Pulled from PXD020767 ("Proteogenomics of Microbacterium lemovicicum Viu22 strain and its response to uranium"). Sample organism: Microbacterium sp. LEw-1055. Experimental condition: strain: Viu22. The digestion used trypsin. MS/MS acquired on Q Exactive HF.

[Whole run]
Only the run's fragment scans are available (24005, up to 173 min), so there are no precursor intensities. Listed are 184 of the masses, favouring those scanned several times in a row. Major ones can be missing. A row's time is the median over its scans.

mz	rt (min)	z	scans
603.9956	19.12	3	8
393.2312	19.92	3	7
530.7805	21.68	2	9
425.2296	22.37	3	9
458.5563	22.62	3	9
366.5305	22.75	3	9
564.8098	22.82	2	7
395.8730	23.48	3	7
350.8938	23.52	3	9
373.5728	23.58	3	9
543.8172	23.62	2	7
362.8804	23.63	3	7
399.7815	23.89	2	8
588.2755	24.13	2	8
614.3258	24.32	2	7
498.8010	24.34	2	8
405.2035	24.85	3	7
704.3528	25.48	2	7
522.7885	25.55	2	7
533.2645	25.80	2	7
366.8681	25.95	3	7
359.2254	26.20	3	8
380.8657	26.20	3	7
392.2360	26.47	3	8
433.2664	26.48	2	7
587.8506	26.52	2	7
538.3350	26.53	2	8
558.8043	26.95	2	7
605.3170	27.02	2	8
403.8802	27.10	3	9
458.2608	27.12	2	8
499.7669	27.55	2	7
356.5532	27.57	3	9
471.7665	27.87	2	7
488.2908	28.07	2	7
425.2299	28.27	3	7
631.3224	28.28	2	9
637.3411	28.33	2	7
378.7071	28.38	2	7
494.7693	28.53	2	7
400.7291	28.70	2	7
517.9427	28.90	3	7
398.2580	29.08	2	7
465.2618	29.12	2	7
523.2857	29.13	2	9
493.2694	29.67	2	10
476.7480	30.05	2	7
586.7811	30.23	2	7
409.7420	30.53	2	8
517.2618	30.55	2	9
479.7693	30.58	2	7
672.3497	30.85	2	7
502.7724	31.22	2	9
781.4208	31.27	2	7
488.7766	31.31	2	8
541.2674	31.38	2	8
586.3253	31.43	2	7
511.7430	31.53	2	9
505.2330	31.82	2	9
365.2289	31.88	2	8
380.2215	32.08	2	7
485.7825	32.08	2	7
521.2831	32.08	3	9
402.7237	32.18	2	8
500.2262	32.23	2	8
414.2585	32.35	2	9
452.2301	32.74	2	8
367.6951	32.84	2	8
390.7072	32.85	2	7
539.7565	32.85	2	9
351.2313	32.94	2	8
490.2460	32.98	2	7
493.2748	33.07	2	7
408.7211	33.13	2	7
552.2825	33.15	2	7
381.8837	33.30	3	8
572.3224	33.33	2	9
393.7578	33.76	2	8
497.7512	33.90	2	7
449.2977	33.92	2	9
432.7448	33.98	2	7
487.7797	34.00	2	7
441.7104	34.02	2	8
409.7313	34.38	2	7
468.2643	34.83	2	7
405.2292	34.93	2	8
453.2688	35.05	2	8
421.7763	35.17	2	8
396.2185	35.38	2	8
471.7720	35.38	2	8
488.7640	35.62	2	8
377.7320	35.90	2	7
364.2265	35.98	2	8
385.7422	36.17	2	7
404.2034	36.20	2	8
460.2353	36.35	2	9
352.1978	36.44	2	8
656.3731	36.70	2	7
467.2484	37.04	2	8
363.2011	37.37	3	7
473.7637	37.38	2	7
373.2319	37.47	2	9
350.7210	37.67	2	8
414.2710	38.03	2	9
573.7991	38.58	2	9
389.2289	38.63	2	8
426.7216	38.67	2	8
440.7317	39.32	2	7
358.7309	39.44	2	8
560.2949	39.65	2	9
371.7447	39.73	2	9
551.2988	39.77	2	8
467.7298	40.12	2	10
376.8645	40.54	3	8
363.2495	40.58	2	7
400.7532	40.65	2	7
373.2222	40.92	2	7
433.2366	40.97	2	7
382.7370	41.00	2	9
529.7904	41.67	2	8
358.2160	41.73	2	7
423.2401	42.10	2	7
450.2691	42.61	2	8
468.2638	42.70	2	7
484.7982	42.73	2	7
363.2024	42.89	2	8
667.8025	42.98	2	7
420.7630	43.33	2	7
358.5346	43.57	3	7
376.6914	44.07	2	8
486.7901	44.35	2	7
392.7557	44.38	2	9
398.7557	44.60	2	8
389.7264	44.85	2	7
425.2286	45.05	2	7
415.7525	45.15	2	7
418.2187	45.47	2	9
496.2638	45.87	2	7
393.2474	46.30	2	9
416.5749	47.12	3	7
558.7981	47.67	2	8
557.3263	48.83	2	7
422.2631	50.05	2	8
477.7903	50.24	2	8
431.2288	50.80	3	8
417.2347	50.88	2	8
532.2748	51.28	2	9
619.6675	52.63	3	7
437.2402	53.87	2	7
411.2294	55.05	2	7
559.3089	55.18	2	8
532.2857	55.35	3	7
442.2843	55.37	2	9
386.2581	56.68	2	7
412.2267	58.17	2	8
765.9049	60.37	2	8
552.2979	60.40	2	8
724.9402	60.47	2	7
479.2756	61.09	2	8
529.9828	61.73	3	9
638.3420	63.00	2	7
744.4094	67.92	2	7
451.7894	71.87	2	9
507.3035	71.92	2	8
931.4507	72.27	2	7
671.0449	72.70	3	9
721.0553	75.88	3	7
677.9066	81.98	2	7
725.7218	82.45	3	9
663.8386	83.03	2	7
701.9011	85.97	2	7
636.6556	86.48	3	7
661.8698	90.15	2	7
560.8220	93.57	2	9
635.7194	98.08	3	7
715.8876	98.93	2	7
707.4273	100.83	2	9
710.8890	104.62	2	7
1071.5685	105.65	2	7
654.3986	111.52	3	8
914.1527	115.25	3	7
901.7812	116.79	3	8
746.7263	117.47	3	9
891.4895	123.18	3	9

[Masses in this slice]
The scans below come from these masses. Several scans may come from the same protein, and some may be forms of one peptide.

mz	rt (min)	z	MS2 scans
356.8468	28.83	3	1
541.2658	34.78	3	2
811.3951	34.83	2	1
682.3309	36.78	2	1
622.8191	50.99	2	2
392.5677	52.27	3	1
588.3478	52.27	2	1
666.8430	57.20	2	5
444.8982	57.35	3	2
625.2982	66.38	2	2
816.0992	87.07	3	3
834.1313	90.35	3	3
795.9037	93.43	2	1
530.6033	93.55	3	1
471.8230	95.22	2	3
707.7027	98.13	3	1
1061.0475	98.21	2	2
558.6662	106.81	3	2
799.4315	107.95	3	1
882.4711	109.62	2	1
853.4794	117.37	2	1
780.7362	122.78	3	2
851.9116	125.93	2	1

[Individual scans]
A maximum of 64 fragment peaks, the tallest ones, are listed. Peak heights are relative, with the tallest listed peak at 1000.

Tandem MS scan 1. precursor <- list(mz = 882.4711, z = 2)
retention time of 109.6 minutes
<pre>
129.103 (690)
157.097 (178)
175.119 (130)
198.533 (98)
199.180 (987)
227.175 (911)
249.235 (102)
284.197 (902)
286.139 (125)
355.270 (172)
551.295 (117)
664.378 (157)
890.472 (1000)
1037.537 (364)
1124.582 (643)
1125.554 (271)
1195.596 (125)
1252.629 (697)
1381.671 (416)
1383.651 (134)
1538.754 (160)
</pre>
Plausible peptides:
1. LLGVEGASFPELFAASR, probability 99%
Fragment annotation:
129.103  GV-CO internal
157.097  GV internal
175.119  y1
199.180  a2
227.175  b2
284.197  b3
286.139  GVE internal
551.295  y5
664.378  y6
890.472  y8
1037.537  y9
1124.582  y10
1195.596  y11
1252.629  y12
1381.671  y13

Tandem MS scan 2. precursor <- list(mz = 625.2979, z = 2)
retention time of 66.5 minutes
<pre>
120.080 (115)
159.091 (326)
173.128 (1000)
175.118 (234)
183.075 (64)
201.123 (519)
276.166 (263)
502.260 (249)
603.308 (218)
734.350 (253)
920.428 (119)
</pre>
Plausible peptides:
1. SLEWMTPETR, probability 99%
Fragment annotation:
159.091  imm W
173.128  a2
175.118  y1
201.123  b2
276.166  y2
502.260  y4
603.308  y5
734.350  y6
920.428  y7

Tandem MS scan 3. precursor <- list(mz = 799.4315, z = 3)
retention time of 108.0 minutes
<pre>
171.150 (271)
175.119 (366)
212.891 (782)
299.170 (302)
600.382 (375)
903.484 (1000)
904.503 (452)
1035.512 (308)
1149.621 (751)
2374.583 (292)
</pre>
Plausible peptides:
1. VVGAAPAPDGAELVFVTSDAQLLR, probability 60%
Fragment annotation:
171.150  a2
175.119  y1
299.170  VGAA internal
600.382  y5
903.484  y8
1035.512  b12
1149.621  y10

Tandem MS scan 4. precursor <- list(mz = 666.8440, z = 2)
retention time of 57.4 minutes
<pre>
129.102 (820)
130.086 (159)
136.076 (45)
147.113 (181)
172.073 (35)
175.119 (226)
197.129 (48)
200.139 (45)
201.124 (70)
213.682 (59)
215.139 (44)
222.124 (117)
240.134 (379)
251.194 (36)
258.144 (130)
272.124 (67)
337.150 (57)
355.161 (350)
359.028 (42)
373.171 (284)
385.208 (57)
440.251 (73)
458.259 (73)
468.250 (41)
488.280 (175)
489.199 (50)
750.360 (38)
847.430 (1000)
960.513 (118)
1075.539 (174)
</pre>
Plausible peptides:
1. EKDIPFDELAR, probability 99%
Fragment annotation:
175.119  y1
240.134  b2-H2O
258.144  b2
355.161  b3-H2O
373.171  b3
468.250  b4-H2O
488.280  y4
489.199  PFDE internal
847.430  y7
960.513  y8
1075.539  y9

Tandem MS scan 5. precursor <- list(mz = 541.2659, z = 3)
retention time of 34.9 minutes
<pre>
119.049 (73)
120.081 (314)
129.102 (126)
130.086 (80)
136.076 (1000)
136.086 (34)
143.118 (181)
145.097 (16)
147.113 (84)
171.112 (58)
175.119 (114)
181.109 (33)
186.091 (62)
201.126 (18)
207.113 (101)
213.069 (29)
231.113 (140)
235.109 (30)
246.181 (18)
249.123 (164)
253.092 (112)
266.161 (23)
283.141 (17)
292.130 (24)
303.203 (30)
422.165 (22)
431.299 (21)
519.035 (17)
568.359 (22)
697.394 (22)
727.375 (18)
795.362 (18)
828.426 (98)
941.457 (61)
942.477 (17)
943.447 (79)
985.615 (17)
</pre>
Plausible peptides:
1. EFYAGLDEEHKGVK, probability 99%
Fragment annotation:
120.081  imm F
129.102  y1-H2O
130.086  y1-NH3
136.076  imm Y
143.118  GL-CO internal
147.113  y1
171.112  GL internal
207.113  YA-CO internal
235.109  YA internal
246.181  y2
249.123  a2
266.161  HK internal
292.130  YAG internal
303.203  y3
422.165  b3-H2O
431.299  y4
568.359  y5
697.394  y6
941.457  y8

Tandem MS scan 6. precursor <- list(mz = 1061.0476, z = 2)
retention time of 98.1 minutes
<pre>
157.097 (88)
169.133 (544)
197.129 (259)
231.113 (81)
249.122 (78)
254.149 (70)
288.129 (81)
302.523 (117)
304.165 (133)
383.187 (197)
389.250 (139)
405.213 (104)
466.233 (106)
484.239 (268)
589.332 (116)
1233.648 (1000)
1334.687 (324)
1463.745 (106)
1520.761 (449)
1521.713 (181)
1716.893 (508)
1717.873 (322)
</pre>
Plausible peptides:
1. VGFTPVGETPYGEVVAETRI, probability 90%
Fragment annotation:
157.097  b2
169.133  PV-CO internal
197.129  PV internal
231.113  FT-H2O internal
249.122  FT internal
254.149  PVG internal
304.165  b3
389.250  y3
405.213  b4
484.239  PVGET internal
589.332  y5
1233.648  y11
1334.687  y12
1463.745  y13
1520.761  y14
1716.893  y16

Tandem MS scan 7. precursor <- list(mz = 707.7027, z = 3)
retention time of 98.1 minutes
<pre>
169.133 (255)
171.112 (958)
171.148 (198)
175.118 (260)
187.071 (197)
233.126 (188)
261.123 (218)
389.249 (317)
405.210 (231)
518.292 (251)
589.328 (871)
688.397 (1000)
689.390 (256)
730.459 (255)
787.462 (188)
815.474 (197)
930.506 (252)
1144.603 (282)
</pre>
Same neutral mass as scan 6, at another charge and at about the same time. The peaks in common include that scan's b4, y3 and y5.
Plausible peptides:
1. VGFTPVGETPYGEVVAETRI, probability 90%
Fragment annotation:
171.112  VA internal
187.071  GE internal
233.126  PY-CO internal
261.123  PY internal
389.249  y3
405.210  b4
518.292  y4
589.328  y5
688.397  y6
787.462  y7

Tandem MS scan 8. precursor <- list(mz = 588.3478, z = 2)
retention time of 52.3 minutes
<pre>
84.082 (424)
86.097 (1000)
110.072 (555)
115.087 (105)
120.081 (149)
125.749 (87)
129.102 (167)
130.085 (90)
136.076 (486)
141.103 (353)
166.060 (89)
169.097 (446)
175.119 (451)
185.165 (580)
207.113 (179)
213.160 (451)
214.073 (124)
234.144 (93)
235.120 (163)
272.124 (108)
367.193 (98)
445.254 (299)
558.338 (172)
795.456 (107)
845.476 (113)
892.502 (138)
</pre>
Plausible peptides:
1. VIAPQELLHR, probability 90%
Fragment annotation:
86.097  imm L/I
110.072  imm H
141.103  AP-CO internal
169.097  AP internal
175.119  y1
185.165  a2
213.160  b2
795.456  y6
892.502  y7

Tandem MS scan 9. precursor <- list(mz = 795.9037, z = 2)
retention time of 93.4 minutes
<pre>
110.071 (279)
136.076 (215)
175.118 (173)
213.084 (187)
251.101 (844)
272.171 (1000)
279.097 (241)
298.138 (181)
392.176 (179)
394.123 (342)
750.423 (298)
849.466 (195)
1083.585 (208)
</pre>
Plausible peptides:
1. DYDLSFVLHVEPR with an M+1 precursor, probability 99%
Fragment annotation:
110.071  imm H
136.076  imm Y
175.118  y1
251.101  a2
272.171  y2
279.097  b2
394.123  b3
750.423  y6
1083.585  y9

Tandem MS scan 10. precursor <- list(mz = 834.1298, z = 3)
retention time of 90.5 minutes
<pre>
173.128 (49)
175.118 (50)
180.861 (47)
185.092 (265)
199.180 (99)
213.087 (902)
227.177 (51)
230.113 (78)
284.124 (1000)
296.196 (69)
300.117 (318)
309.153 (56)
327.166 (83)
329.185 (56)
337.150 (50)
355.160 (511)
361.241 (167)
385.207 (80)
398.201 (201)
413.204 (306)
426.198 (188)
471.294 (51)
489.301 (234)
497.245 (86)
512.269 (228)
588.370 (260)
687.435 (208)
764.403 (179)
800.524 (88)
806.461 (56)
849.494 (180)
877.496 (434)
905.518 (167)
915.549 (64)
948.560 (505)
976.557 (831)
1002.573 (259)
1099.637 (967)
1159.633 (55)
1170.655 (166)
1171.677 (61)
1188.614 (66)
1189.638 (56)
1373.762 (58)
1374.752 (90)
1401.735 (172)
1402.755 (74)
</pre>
Plausible peptides:
1. APDGRPGIIVPDAAAPSDLVVQTLK, probability 99%
Fragment annotation:
185.092  PS internal
199.180  II-CO internal
213.087  PD internal
227.177  II internal
230.113  QT internal
284.124  b3
300.117  PSD internal
327.166  AAPS internal
355.160  PDAA internal
361.241  y3
413.204  PSDL internal
426.198  PDAAA internal
471.294  y4-H2O
489.301  y4
497.245  b5
512.269  PSDLV internal
588.370  y5
687.435  y6
764.403  b8
800.524  y7
849.494  a9
877.496  b9
915.549  y8
948.560  a10
976.557  b10
1002.573  y9
1099.637  y10
1170.655  y11
1188.614  b12
1401.735  b15

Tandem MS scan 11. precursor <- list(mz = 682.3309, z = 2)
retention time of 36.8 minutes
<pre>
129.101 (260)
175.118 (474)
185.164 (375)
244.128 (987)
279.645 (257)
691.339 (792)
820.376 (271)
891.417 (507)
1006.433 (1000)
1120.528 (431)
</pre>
Plausible peptides:
1. SGVIDAESGESVGR with an M+1 precursor, probability 90%
Fragment annotation:
175.118  y1
244.128  b3
691.339  y7
820.376  y8
891.417  y9
1006.433  y10

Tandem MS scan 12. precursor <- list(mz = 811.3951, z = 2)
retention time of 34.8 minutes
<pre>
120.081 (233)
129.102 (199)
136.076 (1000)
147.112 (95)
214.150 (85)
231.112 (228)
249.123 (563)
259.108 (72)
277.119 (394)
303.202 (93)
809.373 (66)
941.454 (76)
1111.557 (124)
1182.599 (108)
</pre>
The same neutral mass as scan 5, in a different charge state and at about the same time. The peaks in common include scan 5's y1, y3 and y8.
Plausible peptides:
1. EFYAGLDEEHKGVK, probability 90%
Fragment annotation:
120.081  imm F
129.102  y1-H2O
136.076  imm Y
147.112  y1
249.123  a2
259.108  b2-H2O
277.119  b2
303.202  y3
941.454  y8
1111.557  y10
1182.599  y11

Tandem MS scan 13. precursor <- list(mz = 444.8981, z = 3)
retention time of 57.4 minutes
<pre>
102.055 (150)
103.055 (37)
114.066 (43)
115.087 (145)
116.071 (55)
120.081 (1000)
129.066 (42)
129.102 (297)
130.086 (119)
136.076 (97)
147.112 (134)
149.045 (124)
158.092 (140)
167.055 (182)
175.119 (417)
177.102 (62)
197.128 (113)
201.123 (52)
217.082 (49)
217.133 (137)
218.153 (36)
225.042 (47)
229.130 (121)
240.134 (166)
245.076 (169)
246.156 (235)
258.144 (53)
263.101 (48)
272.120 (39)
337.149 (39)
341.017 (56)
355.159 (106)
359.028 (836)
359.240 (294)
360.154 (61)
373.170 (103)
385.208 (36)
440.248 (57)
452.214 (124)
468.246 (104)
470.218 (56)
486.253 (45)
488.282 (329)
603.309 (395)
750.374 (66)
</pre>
Same neutral mass as scan 4, at another charge and at about the same time. Shared peaks include that scan's b2, b3, y1 and y4.
Plausible peptides:
1. EKDIPFDELAR, probability 99%
Fragment annotation:
102.055  a1
120.081  imm F
158.092  y1-NH3
175.119  y1
217.082  DE-CO internal
229.130  y2-NH3
240.134  b2-H2O
245.076  DE internal
246.156  y2
258.144  b2
263.101  FD internal
355.159  b3-H2O
359.240  y3
360.154  PFD internal
373.170  b3
468.246  b4-H2O
486.253  b4
488.282  y4
603.309  y5
750.374  y6

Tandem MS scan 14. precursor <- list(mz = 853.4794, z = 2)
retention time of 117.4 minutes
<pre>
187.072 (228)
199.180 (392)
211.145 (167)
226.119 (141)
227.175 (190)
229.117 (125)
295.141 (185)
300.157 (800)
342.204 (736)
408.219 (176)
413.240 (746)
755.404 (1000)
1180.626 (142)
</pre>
Plausible peptides:
1. LLDAIPGASIPLGGGAGGGL, probability 90%
Fragment annotation:
187.072  DA internal
199.180  a2
211.145  IP internal
226.119  PGA internal
227.175  b2
229.117  LD internal
300.157  LDA internal
342.204  b3
413.240  b4
755.404  y10
1180.626  y15

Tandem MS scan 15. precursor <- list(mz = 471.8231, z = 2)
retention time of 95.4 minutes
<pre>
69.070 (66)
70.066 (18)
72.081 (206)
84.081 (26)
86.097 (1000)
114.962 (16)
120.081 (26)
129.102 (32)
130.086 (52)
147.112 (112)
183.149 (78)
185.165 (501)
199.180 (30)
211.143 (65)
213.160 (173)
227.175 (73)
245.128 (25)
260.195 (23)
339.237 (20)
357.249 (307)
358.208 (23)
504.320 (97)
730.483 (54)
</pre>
Plausible peptides:
1. IVLIFPLK, probability 99%
Fragment annotation:
70.066  imm P
72.081  imm V
84.081  imm K-NH3
86.097  imm L/I
120.081  imm F
129.102  y1-H2O
130.086  y1-NH3
147.112  y1
183.149  PL-CO internal
185.165  a2
199.180  LI-CO internal
211.143  PL internal
213.160  b2
227.175  LI internal
245.128  FP internal
260.195  y2
339.237  y3-H2O
357.249  y3
504.320  y4
730.483  y6

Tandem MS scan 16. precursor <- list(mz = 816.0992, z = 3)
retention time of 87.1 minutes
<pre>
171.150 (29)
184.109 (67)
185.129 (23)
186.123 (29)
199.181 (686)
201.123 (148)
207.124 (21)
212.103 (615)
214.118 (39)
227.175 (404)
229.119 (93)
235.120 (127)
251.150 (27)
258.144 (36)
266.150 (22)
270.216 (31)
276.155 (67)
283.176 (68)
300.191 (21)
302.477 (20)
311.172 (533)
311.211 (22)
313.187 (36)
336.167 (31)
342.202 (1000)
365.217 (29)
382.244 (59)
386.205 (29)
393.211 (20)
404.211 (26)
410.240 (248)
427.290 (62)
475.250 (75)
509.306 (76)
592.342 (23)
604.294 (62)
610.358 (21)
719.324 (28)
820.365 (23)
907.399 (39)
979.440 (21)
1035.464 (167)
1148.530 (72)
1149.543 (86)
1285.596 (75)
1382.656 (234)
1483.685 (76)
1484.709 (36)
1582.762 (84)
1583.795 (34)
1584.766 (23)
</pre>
Plausible peptides:
1. LLDLPNVVVTPHLGASTDEAQEK, probability 99%
Fragment annotation:
184.109  PN-CO internal
186.123  NV-CO internal
199.181  a2
201.123  VT internal
207.124  PH-CO internal
212.103  PN internal
214.118  NV internal
227.175  b2
229.119  LD internal
235.120  PH internal
251.150  HL internal
258.144  y2-H2O
276.155  y2
300.191  VVT internal
311.172  PNV internal
313.187  NVV internal
336.167  TPH internal
342.202  b3
386.205  y3-H2O
404.211  y3
410.240  PNVV internal
475.250  y4
509.306  PNVVV internal
604.294  y5
610.358  PNVVVT internal
719.324  y6
820.365  y7
907.399  y8
1035.464  y10
1148.530  y11
1149.543  y11 13C
1285.596  y12
1382.656  y13
1483.685  y14
1582.762  y15

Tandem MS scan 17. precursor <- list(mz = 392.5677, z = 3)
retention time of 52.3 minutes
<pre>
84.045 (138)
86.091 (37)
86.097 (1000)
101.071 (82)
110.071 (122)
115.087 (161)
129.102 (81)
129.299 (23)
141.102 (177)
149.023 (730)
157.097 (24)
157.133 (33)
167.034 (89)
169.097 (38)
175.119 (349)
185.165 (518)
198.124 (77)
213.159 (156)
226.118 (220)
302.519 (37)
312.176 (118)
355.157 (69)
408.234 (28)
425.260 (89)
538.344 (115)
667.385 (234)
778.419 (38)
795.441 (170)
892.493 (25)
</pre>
The same neutral mass as scan 8, in a different charge state and at about the same time. Recurring here: that scan's b2, y1, y6 and y7.
Plausible peptides:
1. VIAPQELLHR, probability 99%
Fragment annotation:
84.045  imm E-H2O
86.097  imm L/I
101.071  imm Q
110.071  imm H
141.102  AP-CO internal
169.097  AP internal
175.119  y1
185.165  a2
198.124  PQ-CO internal
213.159  b2
226.118  PQ internal
312.176  y2
355.157  PQE internal
408.234  y3-NH3
425.260  y3
538.344  y4
667.385  y5
778.419  y6-NH3
795.441  y6
892.493  y7

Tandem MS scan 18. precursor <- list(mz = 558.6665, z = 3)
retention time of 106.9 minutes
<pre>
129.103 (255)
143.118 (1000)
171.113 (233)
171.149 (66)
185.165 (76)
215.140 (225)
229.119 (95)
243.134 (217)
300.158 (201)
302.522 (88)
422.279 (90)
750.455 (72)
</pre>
Plausible peptides:
1. AVELVVEALAGTVFKK, probability 90%
Fragment annotation:
129.103  y1-H2O
143.118  a2
171.113  b2
215.140  EL-CO internal
229.119  VE internal
243.134  EL internal
300.158  b3
422.279  y3
750.455  y7

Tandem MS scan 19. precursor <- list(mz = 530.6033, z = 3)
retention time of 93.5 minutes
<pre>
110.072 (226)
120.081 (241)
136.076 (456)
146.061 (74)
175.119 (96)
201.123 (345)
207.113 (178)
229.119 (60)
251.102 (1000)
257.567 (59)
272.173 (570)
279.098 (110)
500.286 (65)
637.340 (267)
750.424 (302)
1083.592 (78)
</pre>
Plausible peptides:
1. DYDLSFVLHVEPR, probability 99%
Fragment annotation:
110.072  imm H
120.081  imm F
136.076  imm Y
175.119  y1
201.123  LS internal
229.119  DL internal
251.102  a2
272.173  y2
279.098  b2
500.286  y4
637.340  y5
750.424  y6
1083.592  y9

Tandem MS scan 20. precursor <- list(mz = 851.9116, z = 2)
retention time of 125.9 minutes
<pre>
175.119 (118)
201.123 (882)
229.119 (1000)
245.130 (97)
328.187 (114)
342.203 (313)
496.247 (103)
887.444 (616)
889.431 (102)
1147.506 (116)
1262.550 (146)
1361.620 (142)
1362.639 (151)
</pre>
Plausible peptides:
1. DLIVDMEPFFASYR, probability 99%
Fragment annotation:
175.119  y1
201.123  a2
229.119  b2
245.130  PF internal
328.187  IVD internal
342.203  b3
496.247  y4
887.444  y7
1262.550  y10
1361.620  y11

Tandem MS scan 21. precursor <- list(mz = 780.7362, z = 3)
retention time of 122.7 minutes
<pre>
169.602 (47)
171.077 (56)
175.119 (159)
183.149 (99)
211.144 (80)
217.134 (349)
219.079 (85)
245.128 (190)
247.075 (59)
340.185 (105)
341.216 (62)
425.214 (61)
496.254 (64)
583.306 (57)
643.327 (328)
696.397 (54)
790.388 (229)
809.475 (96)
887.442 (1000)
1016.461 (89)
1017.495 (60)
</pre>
Relative to scan 20, this peptide measures about 637.38 Da heavier. Shared peaks include that scan's y1, y4 and y7.
Plausible peptides:
1. GLPLEKDLIVDMEPFFASYR, probability 90%
Fragment annotation:
175.119  y1
183.149  LP-CO internal
211.144  LP internal
217.134  PF-CO internal
219.079  DM-CO internal
245.128  PF internal
247.075  DM internal
340.185  PLE internal
425.214  y3
496.254  y4
583.306  PLEKD internal
643.327  y5
696.397  PLEKDL internal
790.388  y6
887.442  y7

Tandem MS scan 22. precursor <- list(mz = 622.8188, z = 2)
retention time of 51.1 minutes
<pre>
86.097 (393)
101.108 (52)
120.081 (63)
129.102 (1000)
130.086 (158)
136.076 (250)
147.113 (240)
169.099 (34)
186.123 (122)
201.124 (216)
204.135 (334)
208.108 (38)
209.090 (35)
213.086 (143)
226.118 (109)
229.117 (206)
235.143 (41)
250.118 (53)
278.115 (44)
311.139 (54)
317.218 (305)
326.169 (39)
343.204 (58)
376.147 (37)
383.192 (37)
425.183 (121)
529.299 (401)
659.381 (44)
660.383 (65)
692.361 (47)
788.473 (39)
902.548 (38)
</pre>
Plausible peptides:
1. KNYFYPDLGK, probability 99%
Fragment annotation:
86.097  imm L/I
101.108  a1
120.081  imm F
129.102  y1-H2O
130.086  y1-NH3
136.076  imm Y
147.113  y1
186.123  y2-H2O
201.124  DL-CO internal
204.135  y2
213.086  PD internal
226.118  b2-NH3
229.117  DL internal
250.118  NY-CO internal
278.115  NY internal
311.139  YF internal
317.218  y3
326.169  PDL internal
383.192  PDLG internal
425.183  NYF internal
529.299  y5
692.361  y6

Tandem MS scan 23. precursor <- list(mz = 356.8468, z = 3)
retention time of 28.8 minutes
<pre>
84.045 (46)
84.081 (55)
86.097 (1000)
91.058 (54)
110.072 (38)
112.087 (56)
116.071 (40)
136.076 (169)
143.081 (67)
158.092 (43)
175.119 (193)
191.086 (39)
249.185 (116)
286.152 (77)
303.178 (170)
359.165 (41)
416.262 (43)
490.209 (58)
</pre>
Plausible peptides:
1. SMRDYIQR, probability 99%
Fragment annotation:
84.045  imm Q-NH3
86.097  imm L/I
112.087  imm R-NH3
136.076  imm Y
158.092  y1-NH3
175.119  y1
191.086  a2
286.152  y2-NH3
303.178  y2
416.262  y3
490.209  b4

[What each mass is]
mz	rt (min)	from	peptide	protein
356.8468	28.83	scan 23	SMRDYIQR	-
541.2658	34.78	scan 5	EFYAGLDEEHKGVK	-
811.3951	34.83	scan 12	EFYAGLDEEHKGVK	-
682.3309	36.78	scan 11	SGVIDAESGESVGR with an M+1 precursor	-
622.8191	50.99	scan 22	KNYFYPDLGK	gatB
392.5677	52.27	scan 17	VIAPQELLHR	-
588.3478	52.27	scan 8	VIAPQELLHR	-
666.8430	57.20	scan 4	EKDIPFDELAR	-
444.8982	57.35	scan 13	EKDIPFDELAR	-
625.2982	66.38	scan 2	SLEWMTPETR	-
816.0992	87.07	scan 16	LLDLPNVVVTPHLGASTDEAQEK	-
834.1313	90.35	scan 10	APDGRPGIIVPDAAAPSDLVVQTLK	-
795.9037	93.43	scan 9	DYDLSFVLHVEPR with an M+1 precursor	ABC transporter substrate-binding protein (A0AAD3ZZX5)
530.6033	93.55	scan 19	DYDLSFVLHVEPR	ABC transporter substrate-binding protein (A0AAD3ZZX5)
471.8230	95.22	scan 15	IVLIFPLK	-
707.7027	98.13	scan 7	VGFTPVGETPYGEVVAETRI	-
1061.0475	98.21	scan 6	VGFTPVGETPYGEVVAETRI	-
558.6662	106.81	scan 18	AVELVVEALAGTVFKK	-
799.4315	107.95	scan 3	VVGAAPAPDGAELVFVTSDAQLLR (uncertain)	-
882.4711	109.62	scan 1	LLGVEGASFPELFAASR	-
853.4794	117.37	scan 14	LLDAIPGASIPLGGGAGGGL	-
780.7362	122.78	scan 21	GLPLEKDLIVDMEPFFASYR	Fumarate reductase iron-sulfur subunit (A0A4Y3QGP9)
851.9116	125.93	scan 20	DLIVDMEPFFASYR	Fumarate reductase iron-sulfur subunit (A0A4Y3QGP9)

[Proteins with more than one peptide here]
- Scans 20 and 21: 2 peptides of Fumarate reductase iron-sulfur subunit (MTE01_02870, A0A4Y3QGP9, Microbacterium testaceum). These scans cover residues 120-139 of its 261 residues.